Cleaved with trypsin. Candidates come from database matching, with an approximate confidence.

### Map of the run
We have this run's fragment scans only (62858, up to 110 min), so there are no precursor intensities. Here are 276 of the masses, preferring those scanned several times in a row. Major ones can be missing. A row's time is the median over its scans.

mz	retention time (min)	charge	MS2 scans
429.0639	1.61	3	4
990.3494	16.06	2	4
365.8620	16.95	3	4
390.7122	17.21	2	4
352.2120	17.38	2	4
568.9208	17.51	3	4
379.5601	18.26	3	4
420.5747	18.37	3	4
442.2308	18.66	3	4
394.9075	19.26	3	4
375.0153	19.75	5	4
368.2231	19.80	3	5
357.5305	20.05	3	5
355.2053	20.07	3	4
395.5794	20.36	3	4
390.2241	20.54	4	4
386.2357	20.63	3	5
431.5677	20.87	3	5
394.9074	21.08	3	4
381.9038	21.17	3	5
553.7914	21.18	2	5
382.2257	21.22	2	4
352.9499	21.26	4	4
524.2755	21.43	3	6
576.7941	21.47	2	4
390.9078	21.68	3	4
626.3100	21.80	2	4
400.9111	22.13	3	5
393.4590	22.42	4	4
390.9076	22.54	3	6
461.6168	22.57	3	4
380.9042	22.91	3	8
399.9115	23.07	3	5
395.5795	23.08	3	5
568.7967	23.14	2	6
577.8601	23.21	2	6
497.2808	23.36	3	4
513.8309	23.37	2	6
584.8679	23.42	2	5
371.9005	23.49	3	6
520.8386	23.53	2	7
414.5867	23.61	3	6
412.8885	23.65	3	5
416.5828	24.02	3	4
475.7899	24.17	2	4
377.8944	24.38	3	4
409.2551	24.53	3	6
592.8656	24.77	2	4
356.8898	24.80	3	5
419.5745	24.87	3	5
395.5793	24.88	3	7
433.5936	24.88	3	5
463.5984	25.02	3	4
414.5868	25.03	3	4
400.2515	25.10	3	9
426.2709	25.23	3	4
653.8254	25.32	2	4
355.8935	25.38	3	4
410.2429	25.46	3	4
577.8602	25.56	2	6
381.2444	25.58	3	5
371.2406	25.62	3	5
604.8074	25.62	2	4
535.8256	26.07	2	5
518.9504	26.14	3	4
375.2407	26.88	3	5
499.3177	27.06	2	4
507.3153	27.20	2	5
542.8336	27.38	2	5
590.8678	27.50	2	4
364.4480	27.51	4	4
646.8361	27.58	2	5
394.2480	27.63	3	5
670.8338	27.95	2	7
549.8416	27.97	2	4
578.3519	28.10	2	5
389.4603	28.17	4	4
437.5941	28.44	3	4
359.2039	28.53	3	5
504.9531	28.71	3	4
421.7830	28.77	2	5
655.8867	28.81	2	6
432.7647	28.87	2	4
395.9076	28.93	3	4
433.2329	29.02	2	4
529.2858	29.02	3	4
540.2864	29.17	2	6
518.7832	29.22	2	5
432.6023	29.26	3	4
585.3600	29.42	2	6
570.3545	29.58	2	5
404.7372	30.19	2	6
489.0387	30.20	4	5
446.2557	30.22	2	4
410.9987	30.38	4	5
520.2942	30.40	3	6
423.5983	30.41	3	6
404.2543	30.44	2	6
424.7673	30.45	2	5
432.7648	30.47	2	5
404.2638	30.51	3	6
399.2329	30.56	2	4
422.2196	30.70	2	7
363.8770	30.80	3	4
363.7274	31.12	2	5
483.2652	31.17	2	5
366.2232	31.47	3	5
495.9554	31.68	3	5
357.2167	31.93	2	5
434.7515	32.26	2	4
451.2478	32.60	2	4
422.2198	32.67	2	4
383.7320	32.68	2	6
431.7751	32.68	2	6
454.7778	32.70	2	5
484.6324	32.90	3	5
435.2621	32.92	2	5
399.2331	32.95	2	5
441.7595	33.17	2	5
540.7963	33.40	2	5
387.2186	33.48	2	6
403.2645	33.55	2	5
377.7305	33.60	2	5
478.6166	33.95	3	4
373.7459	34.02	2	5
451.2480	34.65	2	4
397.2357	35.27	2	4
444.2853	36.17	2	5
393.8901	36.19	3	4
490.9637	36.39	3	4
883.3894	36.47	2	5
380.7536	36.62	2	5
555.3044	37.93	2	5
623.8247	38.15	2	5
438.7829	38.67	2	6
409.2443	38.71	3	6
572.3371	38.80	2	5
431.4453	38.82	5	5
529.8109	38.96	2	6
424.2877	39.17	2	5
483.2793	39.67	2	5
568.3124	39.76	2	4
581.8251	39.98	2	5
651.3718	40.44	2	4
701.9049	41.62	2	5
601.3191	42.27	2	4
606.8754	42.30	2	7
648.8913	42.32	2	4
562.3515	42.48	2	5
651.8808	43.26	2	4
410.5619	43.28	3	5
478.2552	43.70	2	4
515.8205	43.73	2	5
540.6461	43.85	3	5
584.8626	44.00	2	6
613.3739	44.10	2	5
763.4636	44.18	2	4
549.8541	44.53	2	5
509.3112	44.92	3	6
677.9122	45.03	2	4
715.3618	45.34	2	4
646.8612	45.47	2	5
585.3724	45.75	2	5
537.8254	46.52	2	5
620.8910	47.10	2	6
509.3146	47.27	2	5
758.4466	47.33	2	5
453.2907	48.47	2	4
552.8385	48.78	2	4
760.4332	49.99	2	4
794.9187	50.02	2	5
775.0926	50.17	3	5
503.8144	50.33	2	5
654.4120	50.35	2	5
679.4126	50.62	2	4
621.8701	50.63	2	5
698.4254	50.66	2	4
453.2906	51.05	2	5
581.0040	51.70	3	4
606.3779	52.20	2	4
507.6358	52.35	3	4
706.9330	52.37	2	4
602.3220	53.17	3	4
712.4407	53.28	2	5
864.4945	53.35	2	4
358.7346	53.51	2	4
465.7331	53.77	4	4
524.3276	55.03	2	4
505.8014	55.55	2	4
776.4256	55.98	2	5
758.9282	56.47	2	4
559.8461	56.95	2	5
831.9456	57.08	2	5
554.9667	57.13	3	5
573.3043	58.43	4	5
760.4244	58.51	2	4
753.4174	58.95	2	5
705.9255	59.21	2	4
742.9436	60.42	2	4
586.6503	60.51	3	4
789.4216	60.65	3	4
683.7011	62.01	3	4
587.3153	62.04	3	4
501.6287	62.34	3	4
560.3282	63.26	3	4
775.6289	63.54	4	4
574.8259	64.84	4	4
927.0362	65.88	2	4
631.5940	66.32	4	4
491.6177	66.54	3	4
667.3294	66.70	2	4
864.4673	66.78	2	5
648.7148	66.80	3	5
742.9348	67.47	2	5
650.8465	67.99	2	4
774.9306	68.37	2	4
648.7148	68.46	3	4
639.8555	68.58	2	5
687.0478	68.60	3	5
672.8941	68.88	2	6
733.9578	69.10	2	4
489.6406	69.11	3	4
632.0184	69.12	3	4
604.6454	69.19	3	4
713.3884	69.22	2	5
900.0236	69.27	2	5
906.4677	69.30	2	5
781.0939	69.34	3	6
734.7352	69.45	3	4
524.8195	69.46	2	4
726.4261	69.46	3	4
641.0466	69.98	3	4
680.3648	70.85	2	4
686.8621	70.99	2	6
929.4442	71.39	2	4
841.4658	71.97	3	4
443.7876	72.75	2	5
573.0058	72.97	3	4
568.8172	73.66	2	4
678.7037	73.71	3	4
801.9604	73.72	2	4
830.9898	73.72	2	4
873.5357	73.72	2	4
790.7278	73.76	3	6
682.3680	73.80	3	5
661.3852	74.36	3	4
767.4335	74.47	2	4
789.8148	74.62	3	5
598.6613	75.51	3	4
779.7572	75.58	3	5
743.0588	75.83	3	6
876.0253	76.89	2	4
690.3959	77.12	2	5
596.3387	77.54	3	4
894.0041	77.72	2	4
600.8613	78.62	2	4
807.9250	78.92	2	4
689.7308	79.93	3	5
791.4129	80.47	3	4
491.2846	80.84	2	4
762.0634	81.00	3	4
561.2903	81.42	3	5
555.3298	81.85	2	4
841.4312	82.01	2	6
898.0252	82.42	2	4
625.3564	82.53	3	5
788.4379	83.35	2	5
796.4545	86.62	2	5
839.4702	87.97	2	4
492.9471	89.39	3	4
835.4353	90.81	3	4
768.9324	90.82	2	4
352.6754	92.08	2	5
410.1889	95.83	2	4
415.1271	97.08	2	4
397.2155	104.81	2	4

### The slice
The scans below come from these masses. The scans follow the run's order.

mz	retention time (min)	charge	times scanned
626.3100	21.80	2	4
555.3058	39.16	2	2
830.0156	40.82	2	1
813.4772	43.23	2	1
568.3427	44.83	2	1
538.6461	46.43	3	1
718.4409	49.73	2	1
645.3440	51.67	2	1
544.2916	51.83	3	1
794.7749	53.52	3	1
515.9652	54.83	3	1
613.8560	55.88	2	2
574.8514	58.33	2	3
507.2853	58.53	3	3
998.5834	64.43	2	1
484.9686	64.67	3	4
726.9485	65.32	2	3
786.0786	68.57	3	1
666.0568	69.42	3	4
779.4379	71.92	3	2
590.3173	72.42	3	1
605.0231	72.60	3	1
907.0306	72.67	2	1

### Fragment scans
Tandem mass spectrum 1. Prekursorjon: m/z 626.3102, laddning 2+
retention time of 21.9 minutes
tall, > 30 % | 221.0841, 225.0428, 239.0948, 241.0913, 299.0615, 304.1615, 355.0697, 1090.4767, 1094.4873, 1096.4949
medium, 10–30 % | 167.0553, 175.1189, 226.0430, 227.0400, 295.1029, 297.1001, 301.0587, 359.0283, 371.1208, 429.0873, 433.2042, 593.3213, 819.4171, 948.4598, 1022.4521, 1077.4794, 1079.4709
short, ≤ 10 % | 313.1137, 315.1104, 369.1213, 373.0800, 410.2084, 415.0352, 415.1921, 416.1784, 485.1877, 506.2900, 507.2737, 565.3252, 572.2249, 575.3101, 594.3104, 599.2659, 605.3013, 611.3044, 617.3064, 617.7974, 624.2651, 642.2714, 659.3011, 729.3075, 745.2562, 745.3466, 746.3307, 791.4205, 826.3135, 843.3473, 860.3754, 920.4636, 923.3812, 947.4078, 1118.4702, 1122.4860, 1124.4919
Peaks accounted for: 175.1189 -> y1+, 304.1615 -> y2+, 415.1921 -> y3-H2O+, 416.1784 -> y3-NH3+, 433.2042 -> y3+, 506.2900 -> b2+, 565.3252 -> a3+, 575.3101 -> b3-H2O+, 593.3213 -> b3+, 617.3064 -> p-H2O++, 617.7974 -> p-NH3++, 642.2714 -> y5-NH3+, 659.3011 -> y5+, 729.3075 -> y6-NH3+, 746.3307 -> y6+, 791.4205 -> a5+, 819.4171 -> b5+, 843.3473 -> y7-NH3+, 860.3754 -> y7+, 920.4636 -> a6+, 948.4598 -> b6+
Candidates:
1. (tmtpro)-SNSPQ(deam)EER: 0.98

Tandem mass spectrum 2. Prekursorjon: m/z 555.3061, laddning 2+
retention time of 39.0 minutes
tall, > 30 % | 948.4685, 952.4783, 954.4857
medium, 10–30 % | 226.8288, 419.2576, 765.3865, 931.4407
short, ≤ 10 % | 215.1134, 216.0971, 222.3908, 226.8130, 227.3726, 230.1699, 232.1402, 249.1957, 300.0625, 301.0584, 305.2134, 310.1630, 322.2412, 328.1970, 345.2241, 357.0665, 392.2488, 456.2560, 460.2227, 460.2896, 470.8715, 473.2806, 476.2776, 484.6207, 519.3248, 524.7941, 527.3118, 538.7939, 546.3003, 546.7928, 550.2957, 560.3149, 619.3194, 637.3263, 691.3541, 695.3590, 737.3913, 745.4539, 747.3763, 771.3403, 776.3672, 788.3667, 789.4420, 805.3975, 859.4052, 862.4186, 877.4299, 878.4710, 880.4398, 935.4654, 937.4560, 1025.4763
Peaks accounted for: 215.1134 -> y2-NH3+, 232.1402 -> y2+, 305.2134 -> cleaved tag, 328.1970 -> y3-NH3+, 345.2241 -> y3+, 419.2576 -> b1+, 456.2560 -> y4-NH3+, 473.2806 -> y4+, 546.3003 -> p-H2O++, 546.7928 -> p-NH3++, 550.2957 -> b2+, 560.3149 -> y5+, 619.3194 -> b3-H2O+, 637.3263 -> b3+, 691.3541 -> y6+, 737.3913 -> a4+, 747.3763 -> b4-H2O+, 765.3865 -> b4+, 878.4710 -> b5+
Candidates:
1. (tmtpro)-NMSQIGR: 0.99

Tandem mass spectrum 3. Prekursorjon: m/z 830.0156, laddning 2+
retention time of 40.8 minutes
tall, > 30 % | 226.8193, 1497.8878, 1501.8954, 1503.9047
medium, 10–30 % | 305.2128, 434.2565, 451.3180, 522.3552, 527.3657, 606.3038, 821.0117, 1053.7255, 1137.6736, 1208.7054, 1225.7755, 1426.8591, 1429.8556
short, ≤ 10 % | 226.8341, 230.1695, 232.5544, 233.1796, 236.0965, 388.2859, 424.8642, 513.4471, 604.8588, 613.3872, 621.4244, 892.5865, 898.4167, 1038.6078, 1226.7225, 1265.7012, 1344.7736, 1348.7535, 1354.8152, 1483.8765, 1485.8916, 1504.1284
Peaks accounted for: 305.2128 -> cleaved tag, 434.2565 -> b1+, 451.3180 -> y1+, 522.3552 -> y2+, 527.3657 -> y4++, 604.8588 -> b6++, 606.3038 -> b3+, 613.3872 -> y6++, 621.4244 -> y3+, 821.0117 -> p-H2O++, 1038.6078 -> b4+, 1053.7255 -> y4+, 1137.6736 -> b5+, 1208.7054 -> b6+, 1225.7755 -> y6+
Candidates:
1. (tmtpro)-EGDK(tmtpro)VAK(tmtpro): 0.70

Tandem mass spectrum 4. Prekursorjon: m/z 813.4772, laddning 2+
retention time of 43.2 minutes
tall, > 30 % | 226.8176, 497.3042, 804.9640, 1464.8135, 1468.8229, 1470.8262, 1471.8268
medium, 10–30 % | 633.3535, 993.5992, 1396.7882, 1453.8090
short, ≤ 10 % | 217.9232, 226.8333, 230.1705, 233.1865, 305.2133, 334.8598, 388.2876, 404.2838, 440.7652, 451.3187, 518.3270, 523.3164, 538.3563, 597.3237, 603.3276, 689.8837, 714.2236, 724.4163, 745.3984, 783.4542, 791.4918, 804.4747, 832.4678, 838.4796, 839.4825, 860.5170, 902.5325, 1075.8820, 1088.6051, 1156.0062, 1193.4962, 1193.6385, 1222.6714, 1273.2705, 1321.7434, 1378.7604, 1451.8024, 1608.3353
Peaks accounted for: 305.2133 -> cleaved tag, 404.2838 -> b1+, 440.7652 -> y5++, 451.3187 -> y1+, 497.3042 -> y6++, 518.3270 -> b2+, 538.3563 -> y2+, 603.3276 -> y8-NH3++, 633.3535 -> b3+, 724.4163 -> y4+, 804.4747 -> p-H2O++, 804.9640 -> p-NH3++, 902.5325 -> b5+, 993.5992 -> y6+, 1088.6051 -> b7+, 1222.6714 -> y8+
Candidates:
1. (tmtpro)-VNDLRGESK(tmtpro): 0.99

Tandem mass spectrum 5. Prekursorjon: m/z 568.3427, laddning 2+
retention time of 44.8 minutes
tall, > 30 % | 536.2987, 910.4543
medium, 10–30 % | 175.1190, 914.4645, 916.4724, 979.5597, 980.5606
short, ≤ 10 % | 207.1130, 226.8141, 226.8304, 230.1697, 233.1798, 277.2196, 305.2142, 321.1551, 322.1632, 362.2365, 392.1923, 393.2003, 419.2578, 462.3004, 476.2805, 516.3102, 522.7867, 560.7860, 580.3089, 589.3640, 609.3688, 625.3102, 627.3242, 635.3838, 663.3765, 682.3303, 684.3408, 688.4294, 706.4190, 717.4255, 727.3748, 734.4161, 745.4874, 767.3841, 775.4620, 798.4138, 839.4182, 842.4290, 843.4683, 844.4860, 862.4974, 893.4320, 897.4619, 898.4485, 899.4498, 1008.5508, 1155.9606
Peaks accounted for: 175.1190 -> y1+, 305.2142 -> cleaved tag, 419.2578 -> b1+, 476.2805 -> b2+, 589.3640 -> b3+, 688.4294 -> b4+, 717.4255 -> y7+, 775.4620 -> b5+, 844.4860 -> b6-H2O+, 862.4974 -> b6+
Candidates:
1. (tmtpro)-NGLVSSVR: 0.90

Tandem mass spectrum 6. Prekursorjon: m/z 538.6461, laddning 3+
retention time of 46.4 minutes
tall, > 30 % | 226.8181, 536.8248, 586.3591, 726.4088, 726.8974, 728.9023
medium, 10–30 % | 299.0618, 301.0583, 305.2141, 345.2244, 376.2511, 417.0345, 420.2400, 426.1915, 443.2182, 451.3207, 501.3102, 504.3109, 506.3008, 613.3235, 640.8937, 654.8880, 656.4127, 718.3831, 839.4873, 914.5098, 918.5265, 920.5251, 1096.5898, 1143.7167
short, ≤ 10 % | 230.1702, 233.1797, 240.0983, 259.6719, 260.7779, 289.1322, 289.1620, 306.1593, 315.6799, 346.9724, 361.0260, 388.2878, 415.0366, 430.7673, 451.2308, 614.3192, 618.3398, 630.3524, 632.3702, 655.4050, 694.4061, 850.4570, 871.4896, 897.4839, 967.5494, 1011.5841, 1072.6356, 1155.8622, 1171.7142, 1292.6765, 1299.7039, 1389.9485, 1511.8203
Peaks accounted for: 259.6719 -> b2++, 289.1322 -> y2-NH3+, 305.2141 -> cleaved tag, 306.1593 -> y2+, 315.6799 -> b3-NH3++, 426.1915 -> y3-NH3+, 443.2182 -> y3+, 501.3102 -> b6++, 536.8248 -> b7++, 586.3591 -> b8++, 613.3235 -> y5+, 618.3398 -> y10-NH3++, 630.3524 -> b3-NH3+, 654.8880 -> b9++, 726.4088 -> y6+, 839.4873 -> y7+, 871.4896 -> b5-NH3+, 967.5494 -> y8+, 1072.6356 -> b7+, 1096.5898 -> y9+, 1143.7167 -> a8+, 1171.7142 -> b8+
Candidates:
1. (tmtpro)-GREQILAVHMR: 0.99

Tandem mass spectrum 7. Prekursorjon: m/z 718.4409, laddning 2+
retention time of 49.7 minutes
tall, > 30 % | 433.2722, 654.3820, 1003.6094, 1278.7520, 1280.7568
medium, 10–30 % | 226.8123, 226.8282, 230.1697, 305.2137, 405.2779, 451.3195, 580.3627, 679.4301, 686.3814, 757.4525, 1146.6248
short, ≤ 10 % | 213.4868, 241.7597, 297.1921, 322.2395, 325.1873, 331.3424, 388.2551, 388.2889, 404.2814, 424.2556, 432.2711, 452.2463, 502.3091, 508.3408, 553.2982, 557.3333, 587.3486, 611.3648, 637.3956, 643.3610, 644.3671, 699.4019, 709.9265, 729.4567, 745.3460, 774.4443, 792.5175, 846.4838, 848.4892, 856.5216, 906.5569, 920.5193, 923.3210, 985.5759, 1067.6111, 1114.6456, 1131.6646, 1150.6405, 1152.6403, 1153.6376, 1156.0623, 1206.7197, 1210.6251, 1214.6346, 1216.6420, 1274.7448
Peaks accounted for: 305.2137 -> cleaved tag, 325.1873 -> internal PGGI, 405.2779 -> a1+, 424.2556 -> internal PGGIV, 433.2722 -> b1+, 451.3195 -> y1+, 502.3091 -> y7++, 553.2982 -> internal PGGIVE, 580.3627 -> y2+, 587.3486 -> b3+, 644.3671 -> b4+, 679.4301 -> y3+, 709.9265 -> p-NH3++, 729.4567 -> a5+, 757.4525 -> b5+, 792.5175 -> y4+, 856.5216 -> b6+, 906.5569 -> y6+, 1003.6094 -> y7+
Candidates:
1. (tmtpro)-QPGGIVEK(tmtpro): 0.99

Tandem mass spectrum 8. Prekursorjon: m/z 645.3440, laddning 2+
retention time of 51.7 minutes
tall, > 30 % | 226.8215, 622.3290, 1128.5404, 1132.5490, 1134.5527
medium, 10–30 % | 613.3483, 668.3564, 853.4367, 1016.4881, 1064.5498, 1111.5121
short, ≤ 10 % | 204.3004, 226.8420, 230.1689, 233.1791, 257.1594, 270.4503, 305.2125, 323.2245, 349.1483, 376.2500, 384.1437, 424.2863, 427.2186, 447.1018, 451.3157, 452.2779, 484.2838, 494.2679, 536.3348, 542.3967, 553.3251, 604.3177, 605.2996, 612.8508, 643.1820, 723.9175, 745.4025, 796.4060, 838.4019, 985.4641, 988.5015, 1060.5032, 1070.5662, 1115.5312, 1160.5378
Peaks accounted for: 257.1594 -> y2-NH3+, 305.2125 -> cleaved tag, 349.1483 -> internal QGY, 424.2863 -> a1+, 452.2779 -> b1+, 494.2679 -> y4+, 553.3251 -> b2+, 605.2996 -> y5-NH3+, 622.3290 -> y5+, 668.3564 -> b3+, 796.4060 -> b4+, 838.4019 -> y7+, 853.4367 -> b5+, 988.5015 -> a6+, 1016.4881 -> b6+
Candidates:
1. (tmtpro)-FTDQGYVR: 0.99

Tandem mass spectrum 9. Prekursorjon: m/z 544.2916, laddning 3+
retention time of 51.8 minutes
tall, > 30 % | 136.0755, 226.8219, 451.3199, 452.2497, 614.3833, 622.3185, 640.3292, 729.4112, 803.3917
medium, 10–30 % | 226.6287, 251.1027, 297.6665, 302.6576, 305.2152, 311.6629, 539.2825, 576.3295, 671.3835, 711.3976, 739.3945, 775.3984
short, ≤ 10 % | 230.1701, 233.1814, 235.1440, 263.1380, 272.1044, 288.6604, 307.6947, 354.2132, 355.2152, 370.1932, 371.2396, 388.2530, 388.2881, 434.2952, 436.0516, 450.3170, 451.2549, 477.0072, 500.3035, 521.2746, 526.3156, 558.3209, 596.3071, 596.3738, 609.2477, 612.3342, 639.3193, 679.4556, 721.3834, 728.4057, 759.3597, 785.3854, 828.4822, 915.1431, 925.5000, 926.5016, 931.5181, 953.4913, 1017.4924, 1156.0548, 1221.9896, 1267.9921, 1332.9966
Peaks accounted for: 136.0755 -> immonium Y, 235.1440 -> internal YV-CO, 263.1380 -> internal YV, 305.2152 -> cleaved tag, 307.6947 -> y2++, 434.2952 -> y1-NH3+, 451.3199 -> y1+, 452.2497 -> b1+, 521.2746 -> b2-H2O+, 539.2825 -> b2+, 576.3295 -> b3-CH4SO+, 596.3738 -> y2-H2O+, 612.3342 -> a3+, 614.3833 -> y2+, 622.3185 -> b3-H2O+, 640.3292 -> b3+, 711.3976 -> y3-H2O+, 729.4112 -> y3+, 739.3945 -> b4-CH4SO+, 775.3984 -> a4+, 785.3854 -> b4-H2O+, 803.3917 -> b4+, 828.4822 -> y4+, 953.4913 -> b6-CH4SO+, 1017.4924 -> b6+
Candidates:
1. (tmtpro)-M(ox)STYVDYK(tmtpro): 0.99

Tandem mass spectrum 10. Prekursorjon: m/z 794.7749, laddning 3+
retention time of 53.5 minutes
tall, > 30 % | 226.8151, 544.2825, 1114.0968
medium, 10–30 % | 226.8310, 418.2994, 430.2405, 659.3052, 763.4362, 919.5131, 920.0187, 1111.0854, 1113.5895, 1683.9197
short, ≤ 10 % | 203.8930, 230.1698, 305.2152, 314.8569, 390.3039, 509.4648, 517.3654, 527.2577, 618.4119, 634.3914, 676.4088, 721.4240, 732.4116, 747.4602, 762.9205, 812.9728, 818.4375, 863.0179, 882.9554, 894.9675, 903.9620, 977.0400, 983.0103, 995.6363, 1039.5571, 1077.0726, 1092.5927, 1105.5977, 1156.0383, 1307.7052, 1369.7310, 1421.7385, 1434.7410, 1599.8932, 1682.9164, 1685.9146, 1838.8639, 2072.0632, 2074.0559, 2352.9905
Peaks accounted for: 305.2152 -> cleaved tag, 390.3039 -> a1+, 418.2994 -> b1+, 430.2405 -> y4+, 517.3654 -> b2+, 527.2577 -> y5-NH3+, 544.2825 -> y5+, 618.4119 -> b3+, 659.3052 -> y6+, 676.4088 -> b7++, 732.4116 -> y11++, 747.4602 -> b4+, 763.4362 -> b9++, 812.9728 -> b10++, 818.4375 -> y13++, 882.9554 -> y14++, 919.5131 -> b6+, 920.0187 -> b12++, 977.0400 -> b13++, 983.0103 -> y16++
Candidates:
1. (tmtpro)-IVTEGDK(tmtpro)SSVVN(deam)NPTGR: 0.99

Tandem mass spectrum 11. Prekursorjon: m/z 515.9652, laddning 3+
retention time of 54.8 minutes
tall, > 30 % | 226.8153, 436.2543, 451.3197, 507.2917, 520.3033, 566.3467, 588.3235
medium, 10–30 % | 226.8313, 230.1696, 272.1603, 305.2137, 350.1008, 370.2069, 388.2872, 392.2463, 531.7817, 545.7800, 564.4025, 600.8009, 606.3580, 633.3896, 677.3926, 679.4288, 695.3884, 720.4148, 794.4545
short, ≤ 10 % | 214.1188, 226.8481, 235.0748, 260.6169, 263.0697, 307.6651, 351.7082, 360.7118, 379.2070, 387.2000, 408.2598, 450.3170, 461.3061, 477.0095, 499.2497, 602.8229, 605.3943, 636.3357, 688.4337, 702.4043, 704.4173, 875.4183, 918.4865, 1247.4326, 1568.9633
Peaks accounted for: 305.2137 -> cleaved tag, 350.1008 -> internal SM(ox)D, 392.2463 -> b1+, 451.3197 -> y1+, 520.3033 -> b2+, 564.4025 -> y2+, 605.3943 -> a3+, 633.3896 -> b3+, 679.4288 -> y3+, 702.4043 -> b4-H2O+, 720.4148 -> b4+, 918.4865 -> b6-CH4SO+
Candidates:
1. (tmtpro)-SQLSM(ox)DLK(tmtpro): 0.99

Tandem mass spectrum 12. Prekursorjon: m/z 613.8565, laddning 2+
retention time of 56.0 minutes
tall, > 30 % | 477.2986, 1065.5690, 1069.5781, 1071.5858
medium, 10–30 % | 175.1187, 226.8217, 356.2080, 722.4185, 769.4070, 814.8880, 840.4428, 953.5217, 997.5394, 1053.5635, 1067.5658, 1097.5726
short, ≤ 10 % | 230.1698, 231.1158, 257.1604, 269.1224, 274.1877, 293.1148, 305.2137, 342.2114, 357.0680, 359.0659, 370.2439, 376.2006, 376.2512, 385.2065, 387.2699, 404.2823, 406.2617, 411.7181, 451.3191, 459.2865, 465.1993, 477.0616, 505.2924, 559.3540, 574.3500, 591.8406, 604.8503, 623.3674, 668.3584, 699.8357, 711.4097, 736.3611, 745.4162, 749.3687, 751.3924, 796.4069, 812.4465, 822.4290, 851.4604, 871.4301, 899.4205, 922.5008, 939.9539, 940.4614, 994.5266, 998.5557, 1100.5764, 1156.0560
Peaks accounted for: 175.1187 -> y1+, 257.1604 -> y2-NH3+, 274.1877 -> y2+, 305.2137 -> cleaved tag, 370.2439 -> y3-NH3+, 376.2512 -> b1+, 387.2699 -> y3+, 465.1993 -> internal EYTA, 477.2986 -> a2+, 505.2924 -> b2+, 559.3540 -> y5+, 604.8503 -> p-H2O++, 668.3584 -> b3+, 722.4185 -> y6+, 751.3924 -> b4-H2O+, 769.4070 -> b4+, 812.4465 -> a5+, 822.4290 -> b5-H2O+, 840.4428 -> b5+, 851.4604 -> y7+, 953.5217 -> b6+
Candidates:
1. (tmtpro)-AEYTALVR: 0.99

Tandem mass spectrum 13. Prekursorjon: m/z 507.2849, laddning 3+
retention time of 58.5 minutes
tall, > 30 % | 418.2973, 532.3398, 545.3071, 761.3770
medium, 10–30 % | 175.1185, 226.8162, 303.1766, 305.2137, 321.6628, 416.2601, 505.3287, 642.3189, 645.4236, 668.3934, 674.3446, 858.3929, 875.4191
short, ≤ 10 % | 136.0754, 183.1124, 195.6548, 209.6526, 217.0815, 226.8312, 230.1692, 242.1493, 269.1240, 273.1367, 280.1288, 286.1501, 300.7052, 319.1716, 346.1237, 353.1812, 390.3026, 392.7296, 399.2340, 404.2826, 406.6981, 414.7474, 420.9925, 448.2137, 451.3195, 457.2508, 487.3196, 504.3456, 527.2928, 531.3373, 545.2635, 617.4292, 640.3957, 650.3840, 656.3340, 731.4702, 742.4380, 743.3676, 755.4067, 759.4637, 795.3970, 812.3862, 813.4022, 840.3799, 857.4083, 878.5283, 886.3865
Peaks accounted for: 175.1185 -> y1+, 217.0815 -> internal SE, 242.1493 -> internal LQ, 286.1501 -> y2-NH3+, 303.1766 -> y2+, 305.2137 -> cleaved tag, 346.1237 -> internal SEE, 390.3026 -> a1+, 399.2340 -> y3-NH3+, 416.2601 -> y3+, 418.2973 -> b1+, 504.3456 -> a2+, 527.2928 -> y4-H2O+, 532.3398 -> b2+, 545.3071 -> y4+, 617.4292 -> a3+, 645.4236 -> b3+, 656.3340 -> y5-H2O+, 674.3446 -> y5+, 731.4702 -> a4+, 742.4380 -> b4-NH3+, 743.3676 -> y6-H2O+, 759.4637 -> b4+, 761.3770 -> y6+, 857.4083 -> y7-H2O+, 858.3929 -> y7-NH3+, 875.4191 -> y7+
Candidates:
1. (tmtpro)-LNLNSEELQR: 0.99

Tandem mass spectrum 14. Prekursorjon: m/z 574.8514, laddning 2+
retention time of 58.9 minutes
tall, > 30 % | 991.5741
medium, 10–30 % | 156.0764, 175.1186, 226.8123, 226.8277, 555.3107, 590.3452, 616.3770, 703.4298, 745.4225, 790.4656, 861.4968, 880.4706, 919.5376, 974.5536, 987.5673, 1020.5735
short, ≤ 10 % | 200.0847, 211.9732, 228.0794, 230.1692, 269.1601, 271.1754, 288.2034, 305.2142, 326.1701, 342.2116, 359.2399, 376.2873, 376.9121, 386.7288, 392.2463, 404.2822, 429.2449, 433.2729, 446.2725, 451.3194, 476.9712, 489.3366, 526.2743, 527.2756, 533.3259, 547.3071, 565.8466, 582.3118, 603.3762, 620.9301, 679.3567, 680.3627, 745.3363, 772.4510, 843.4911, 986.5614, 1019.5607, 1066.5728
Peaks accounted for: 175.1186 -> y1+, 271.1754 -> y2-NH3+, 288.2034 -> y2+, 305.2142 -> cleaved tag, 342.2116 -> y3-NH3+, 359.2399 -> y3+, 376.2873 -> a1+, 404.2822 -> b1+, 429.2449 -> y4-NH3+, 446.2725 -> y4+, 533.3259 -> b2+, 565.8466 -> p-H2O++, 590.3452 -> b3+, 616.3770 -> y6+, 703.4298 -> b4+, 745.4225 -> y7+, 772.4510 -> b5-H2O+, 790.4656 -> b5+, 843.4911 -> b6-H2O+, 861.4968 -> b6+
Candidates:
1. (tmtpro)-VEGISALR: 0.99

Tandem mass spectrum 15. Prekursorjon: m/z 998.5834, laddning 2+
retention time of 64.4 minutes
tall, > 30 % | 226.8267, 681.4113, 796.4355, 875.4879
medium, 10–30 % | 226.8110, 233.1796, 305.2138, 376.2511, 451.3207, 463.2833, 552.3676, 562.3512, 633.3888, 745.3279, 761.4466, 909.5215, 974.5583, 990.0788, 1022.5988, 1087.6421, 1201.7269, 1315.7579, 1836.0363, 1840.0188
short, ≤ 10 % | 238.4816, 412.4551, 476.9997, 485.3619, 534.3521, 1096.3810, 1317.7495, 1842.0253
Peaks accounted for: 305.2138 -> cleaved tag, 376.2511 -> b1+, 451.3207 -> y1+, 463.2833 -> b2+, 534.3521 -> a3+, 552.3676 -> y2+, 562.3512 -> b3+, 633.3888 -> b4+, 681.4113 -> y3+, 761.4466 -> b5+, 796.4355 -> y4+, 875.4879 -> b6+, 909.5215 -> y5+, 974.5583 -> b7+, 1022.5988 -> y6+, 1087.6421 -> b8+, 1315.7579 -> b10+
Candidates:
1. (tmtpro)-ASVAQNVILN(deam)ETK(tmtpro): 0.99

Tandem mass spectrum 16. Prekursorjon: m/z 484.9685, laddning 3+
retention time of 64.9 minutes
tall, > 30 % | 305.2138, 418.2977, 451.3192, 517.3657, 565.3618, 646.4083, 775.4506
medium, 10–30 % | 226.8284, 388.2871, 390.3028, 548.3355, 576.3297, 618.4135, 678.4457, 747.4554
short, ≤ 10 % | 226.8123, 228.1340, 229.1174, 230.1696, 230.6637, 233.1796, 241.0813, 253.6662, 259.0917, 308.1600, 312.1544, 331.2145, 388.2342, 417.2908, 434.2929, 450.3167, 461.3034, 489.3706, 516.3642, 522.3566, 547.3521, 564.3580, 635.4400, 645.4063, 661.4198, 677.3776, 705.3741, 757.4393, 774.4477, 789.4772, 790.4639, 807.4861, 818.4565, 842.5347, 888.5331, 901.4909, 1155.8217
Peaks accounted for: 228.1340 -> internal LN, 229.1174 -> internal VE, 241.0813 -> internal EE-H2O, 259.0917 -> internal EE, 305.2138 -> cleaved tag, 331.2145 -> y3-NH3++, 390.3028 -> a1+, 418.2977 -> b1+, 434.2929 -> y1-NH3+, 451.3192 -> y1+, 489.3706 -> a2+, 517.3657 -> b2+, 547.3521 -> y2-H2O+, 548.3355 -> y2-NH3+, 565.3618 -> y2+, 618.4135 -> a3+, 646.4083 -> b3+, 661.4198 -> y3-NH3+, 678.4457 -> y3+, 747.4554 -> a4+, 757.4393 -> b4-H2O+, 775.4506 -> b4+, 789.4772 -> y4-H2O+, 790.4639 -> y4-NH3+, 807.4861 -> y4+, 888.5331 -> b5+
Candidates:
1. (tmtpro)-IVEELNK(tmtpro): 0.99
Probably co-isolated: (tmtpro)-EAAEILAK(tmtpro), 3+, precursor 484.97. Ions: 522.3566 -> y2+, 576.3297 -> b3+, 635.4400 -> y3+, 705.3741 -> b4+, 818.4565 -> b5+

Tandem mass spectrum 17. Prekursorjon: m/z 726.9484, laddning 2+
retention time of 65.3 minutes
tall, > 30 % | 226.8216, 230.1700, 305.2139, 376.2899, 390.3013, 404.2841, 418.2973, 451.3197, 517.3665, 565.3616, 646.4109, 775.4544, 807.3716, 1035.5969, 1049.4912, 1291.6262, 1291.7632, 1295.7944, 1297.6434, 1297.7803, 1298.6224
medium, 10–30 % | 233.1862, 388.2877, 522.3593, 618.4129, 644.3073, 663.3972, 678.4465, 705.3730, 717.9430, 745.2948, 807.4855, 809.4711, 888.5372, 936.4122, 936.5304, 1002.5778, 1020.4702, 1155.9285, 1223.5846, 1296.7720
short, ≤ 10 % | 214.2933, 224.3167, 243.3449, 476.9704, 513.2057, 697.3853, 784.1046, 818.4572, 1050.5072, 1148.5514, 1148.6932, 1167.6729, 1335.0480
Same neutral mass as scan 16, at another charge and at about the same time. Shared peaks include that scan's b2+, b3+, b4+, b5+, y1+, y2+, y3+ and y4+.
Peaks accounted for: 305.2139 -> cleaved tag, 390.3013 -> a1+, 418.2973 -> b1+, 451.3197 -> y1+, 517.3665 -> b2+, 565.3616 -> y2+, 618.4129 -> a3+, 646.4109 -> b3+, 678.4465 -> y3+, 717.9430 -> p-H2O++, 775.4544 -> b4+, 807.4855 -> y4+, 888.5372 -> b5+, 936.5304 -> y5+, 1002.5778 -> b6+, 1035.5969 -> y6+
Candidates:
1. (tmtpro)-IVEELNK(tmtpro): 0.99

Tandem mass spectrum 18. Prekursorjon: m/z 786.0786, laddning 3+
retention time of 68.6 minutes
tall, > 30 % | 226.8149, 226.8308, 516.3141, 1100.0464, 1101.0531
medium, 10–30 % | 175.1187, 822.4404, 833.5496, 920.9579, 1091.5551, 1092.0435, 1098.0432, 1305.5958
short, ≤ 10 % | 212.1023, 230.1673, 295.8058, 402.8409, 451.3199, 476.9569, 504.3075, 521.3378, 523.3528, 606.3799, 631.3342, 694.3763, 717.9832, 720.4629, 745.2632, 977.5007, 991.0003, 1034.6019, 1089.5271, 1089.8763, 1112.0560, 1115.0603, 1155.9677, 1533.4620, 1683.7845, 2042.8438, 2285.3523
Peaks accounted for: 175.1187 -> y1+, 504.3075 -> b3+, 516.3141 -> y4+, 631.3342 -> y5+, 694.3763 -> b4+, 822.4404 -> b5+, 920.9579 -> b13++, 977.5007 -> b14++, 991.0003 -> y16++, 1034.6019 -> b7+, 1091.5551 -> b16++, 1305.5958 -> y10-NH3+
Candidates:
1. (tmtpro)-AGAW(kyn)QVINYREEDLVER: 0.90

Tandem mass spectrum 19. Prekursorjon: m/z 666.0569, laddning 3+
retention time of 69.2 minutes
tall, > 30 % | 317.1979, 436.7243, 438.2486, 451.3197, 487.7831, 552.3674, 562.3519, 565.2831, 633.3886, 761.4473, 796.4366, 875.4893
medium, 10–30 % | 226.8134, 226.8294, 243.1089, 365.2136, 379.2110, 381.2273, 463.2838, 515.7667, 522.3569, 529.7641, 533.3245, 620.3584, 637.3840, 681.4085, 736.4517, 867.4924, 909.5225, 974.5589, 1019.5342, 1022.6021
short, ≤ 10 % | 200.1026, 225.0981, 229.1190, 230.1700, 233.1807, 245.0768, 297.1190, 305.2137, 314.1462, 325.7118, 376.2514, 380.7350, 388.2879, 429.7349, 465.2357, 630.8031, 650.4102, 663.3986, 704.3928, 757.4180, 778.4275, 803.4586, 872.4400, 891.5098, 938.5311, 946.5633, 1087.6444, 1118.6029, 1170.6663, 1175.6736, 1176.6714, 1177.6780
Same neutral mass as scan 15, at another charge, but 5 min later. The peaks in common include that scan's b7+, b8+, y1+, y2+, y3+, y4+, y5+ and y6+.
Peaks accounted for: 305.2137 -> cleaved tag, 314.1462 -> internal AQN, 376.2514 -> b1+, 451.3197 -> y1+, 463.2838 -> b2+, 552.3674 -> y2+, 562.3519 -> b3+, 633.3886 -> b4+, 663.3986 -> y3-H2O+, 681.4085 -> y3+, 761.4473 -> b5+, 778.4275 -> y4-H2O+, 796.4366 -> y4+, 875.4893 -> b6+, 891.5098 -> y5-H2O+, 909.5225 -> y5+, 946.5633 -> a7+, 974.5589 -> b7+, 1022.6021 -> y6+, 1087.6444 -> b8+
Candidates:
1. (tmtpro)-ASVAQNVILN(deam)ETK(tmtpro): 0.99

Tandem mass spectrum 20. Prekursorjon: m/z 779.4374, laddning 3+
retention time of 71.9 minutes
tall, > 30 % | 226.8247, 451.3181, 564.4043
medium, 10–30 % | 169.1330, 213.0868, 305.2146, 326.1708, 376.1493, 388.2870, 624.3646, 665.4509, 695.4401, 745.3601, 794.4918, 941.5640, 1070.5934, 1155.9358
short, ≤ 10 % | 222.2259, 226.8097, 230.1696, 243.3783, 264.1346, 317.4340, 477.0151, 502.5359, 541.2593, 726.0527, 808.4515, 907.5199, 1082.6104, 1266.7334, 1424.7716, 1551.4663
Peaks accounted for: 305.2146 -> cleaved tag, 326.1708 -> internal PVE, 376.1493 -> internal PDY, 451.3181 -> y1+, 564.4043 -> y2+, 665.4509 -> y3+, 695.4401 -> b3+, 794.4918 -> y4+, 808.4515 -> internal YK(tmtpro)PD, 907.5199 -> b5+, 941.5640 -> y5+, 1070.5934 -> b6+, 1266.7334 -> y8+
Candidates:
1. VYK(tmtpro)PDYPVEFETIK(tmtpro): 0.99

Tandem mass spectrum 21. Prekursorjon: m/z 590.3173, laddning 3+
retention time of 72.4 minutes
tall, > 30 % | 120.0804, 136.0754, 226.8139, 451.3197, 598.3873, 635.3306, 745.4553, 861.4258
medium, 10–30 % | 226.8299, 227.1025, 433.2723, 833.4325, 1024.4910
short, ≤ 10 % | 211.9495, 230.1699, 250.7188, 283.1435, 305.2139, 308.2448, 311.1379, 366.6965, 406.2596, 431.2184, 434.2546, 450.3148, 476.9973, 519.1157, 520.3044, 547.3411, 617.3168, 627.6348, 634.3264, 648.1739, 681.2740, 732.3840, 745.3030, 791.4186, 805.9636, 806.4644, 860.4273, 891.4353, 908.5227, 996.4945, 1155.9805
Peaks accounted for: 120.0804 -> immonium F, 136.0754 -> immonium Y, 227.1025 -> internal PE, 283.1435 -> internal YF-CO, 305.2139 -> cleaved tag, 311.1379 -> internal YF, 433.2723 -> b1+, 451.3197 -> y1+, 520.3044 -> b2+, 598.3873 -> y2+, 617.3168 -> b3-H2O+, 635.3306 -> b3+, 732.3840 -> b4+, 745.4553 -> y3+, 833.4325 -> a5+, 861.4258 -> b5+, 908.5227 -> y4+, 996.4945 -> a6+, 1024.4910 -> b6+
Candidates:
1. (tmtpro)-QSDPEYFFK(tmtpro): 0.99

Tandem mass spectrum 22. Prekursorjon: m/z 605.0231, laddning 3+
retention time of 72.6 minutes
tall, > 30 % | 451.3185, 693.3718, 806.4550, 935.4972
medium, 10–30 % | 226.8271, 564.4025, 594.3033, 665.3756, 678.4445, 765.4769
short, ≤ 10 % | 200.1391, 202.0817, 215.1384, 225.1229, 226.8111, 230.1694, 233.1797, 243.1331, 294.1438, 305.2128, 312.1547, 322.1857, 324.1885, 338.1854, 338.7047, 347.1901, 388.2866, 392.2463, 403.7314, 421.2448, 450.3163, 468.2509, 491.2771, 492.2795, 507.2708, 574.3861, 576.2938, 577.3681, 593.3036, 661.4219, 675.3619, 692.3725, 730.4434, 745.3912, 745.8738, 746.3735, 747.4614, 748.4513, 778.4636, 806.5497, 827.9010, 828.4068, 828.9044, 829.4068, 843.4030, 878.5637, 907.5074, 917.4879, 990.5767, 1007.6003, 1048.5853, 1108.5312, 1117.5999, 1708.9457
Peaks accounted for: 202.0817 -> internal SN, 215.1384 -> internal IE-CO, 225.1229 -> internal IE-H2O, 243.1331 -> internal IE, 305.2128 -> cleaved tag, 392.2463 -> b1+, 451.3185 -> y1+, 507.2708 -> b2+, 564.4025 -> y2+, 576.2938 -> b3-H2O+, 594.3033 -> b3+, 661.4219 -> y3-NH3+, 665.3756 -> a4+, 675.3619 -> b4-H2O+, 678.4445 -> y3+, 693.3718 -> b4+, 747.4614 -> y4-H2O+, 748.4513 -> y4-NH3+, 765.4769 -> y4+, 778.4636 -> a5+, 806.4550 -> b5+, 878.5637 -> y5+, 907.5074 -> a6+, 917.4879 -> b6-H2O+, 935.4972 -> b6+, 990.5767 -> y6-NH3+, 1007.6003 -> y6+, 1048.5853 -> b7+, 1117.5999 -> b8-H2O+
Candidates:
1. (tmtpro)-SDSVIELSNIK(tmtpro): 0.99

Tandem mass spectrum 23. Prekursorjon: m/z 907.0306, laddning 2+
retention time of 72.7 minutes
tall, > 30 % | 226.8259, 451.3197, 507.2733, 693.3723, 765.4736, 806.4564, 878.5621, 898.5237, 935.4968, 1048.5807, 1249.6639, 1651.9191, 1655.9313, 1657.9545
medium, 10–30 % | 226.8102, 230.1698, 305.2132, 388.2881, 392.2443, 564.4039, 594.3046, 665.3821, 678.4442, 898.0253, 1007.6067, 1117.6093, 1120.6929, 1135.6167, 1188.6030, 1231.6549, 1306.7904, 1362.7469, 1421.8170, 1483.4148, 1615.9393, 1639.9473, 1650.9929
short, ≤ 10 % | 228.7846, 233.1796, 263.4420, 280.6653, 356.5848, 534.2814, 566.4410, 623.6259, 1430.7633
Same neutral mass as scan 22, at another charge and at about the same time. The peaks in common include scan 22's b6+, b7+, y1+, y2+, y3+, y4+, y5+ and y6+.
Peaks accounted for: 305.2132 -> cleaved tag, 392.2443 -> b1+, 451.3197 -> y1+, 507.2733 -> b2+, 564.4039 -> y2+, 594.3046 -> b3+, 665.3821 -> a4+, 678.4442 -> y3+, 693.3723 -> b4+, 765.4736 -> y4+, 806.4564 -> b5+, 878.5621 -> y5+, 898.0253 -> p-H2O++, 898.5237 -> p-NH3++, 935.4968 -> b6+, 1007.6067 -> y6+, 1048.5807 -> b7+, 1117.6093 -> b8-H2O+, 1120.6929 -> y7+, 1135.6167 -> b8+, 1231.6549 -> b9-H2O+, 1249.6639 -> b9+, 1306.7904 -> y9+, 1362.7469 -> b10+, 1421.8170 -> y10+
Candidates:
1. (tmtpro)-SDSVIELSNIK(tmtpro): 0.99

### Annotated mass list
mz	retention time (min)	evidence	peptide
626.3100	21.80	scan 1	(tmtpro)-SNSPQ(deam)EER
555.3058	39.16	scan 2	(tmtpro)-NMSQIGR
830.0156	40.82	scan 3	(tmtpro)-EGDK(tmtpro)VAK(tmtpro) (uncertain)
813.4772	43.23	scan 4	(tmtpro)-VNDLRGESK(tmtpro)
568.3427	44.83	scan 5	(tmtpro)-NGLVSSVR
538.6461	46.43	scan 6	(tmtpro)-GREQILAVHMR
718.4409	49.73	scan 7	(tmtpro)-QPGGIVEK(tmtpro)
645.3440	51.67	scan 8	(tmtpro)-FTDQGYVR
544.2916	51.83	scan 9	(tmtpro)-M(ox)STYVDYK(tmtpro)
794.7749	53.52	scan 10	(tmtpro)-IVTEGDK(tmtpro)SSVVN(deam)NPTGR
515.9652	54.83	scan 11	(tmtpro)-SQLSM(ox)DLK(tmtpro)
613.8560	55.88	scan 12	(tmtpro)-AEYTALVR
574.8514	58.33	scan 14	(tmtpro)-VEGISALR
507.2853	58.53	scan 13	(tmtpro)-LNLNSEELQR
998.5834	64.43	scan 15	(tmtpro)-ASVAQNVILN(deam)ETK(tmtpro)
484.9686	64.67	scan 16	(tmtpro)-IVEELNK(tmtpro)
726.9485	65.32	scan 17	(tmtpro)-IVEELNK(tmtpro)
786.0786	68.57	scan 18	(tmtpro)-AGAW(kyn)QVINYREEDLVER
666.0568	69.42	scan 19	(tmtpro)-ASVAQNVILN(deam)ETK(tmtpro)
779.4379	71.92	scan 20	VYK(tmtpro)PDYPVEFETIK(tmtpro)
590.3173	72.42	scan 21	(tmtpro)-QSDPEYFFK(tmtpro)
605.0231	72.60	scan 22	(tmtpro)-SDSVIELSNIK(tmtpro)
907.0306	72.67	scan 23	(tmtpro)-SDSVIELSNIK(tmtpro)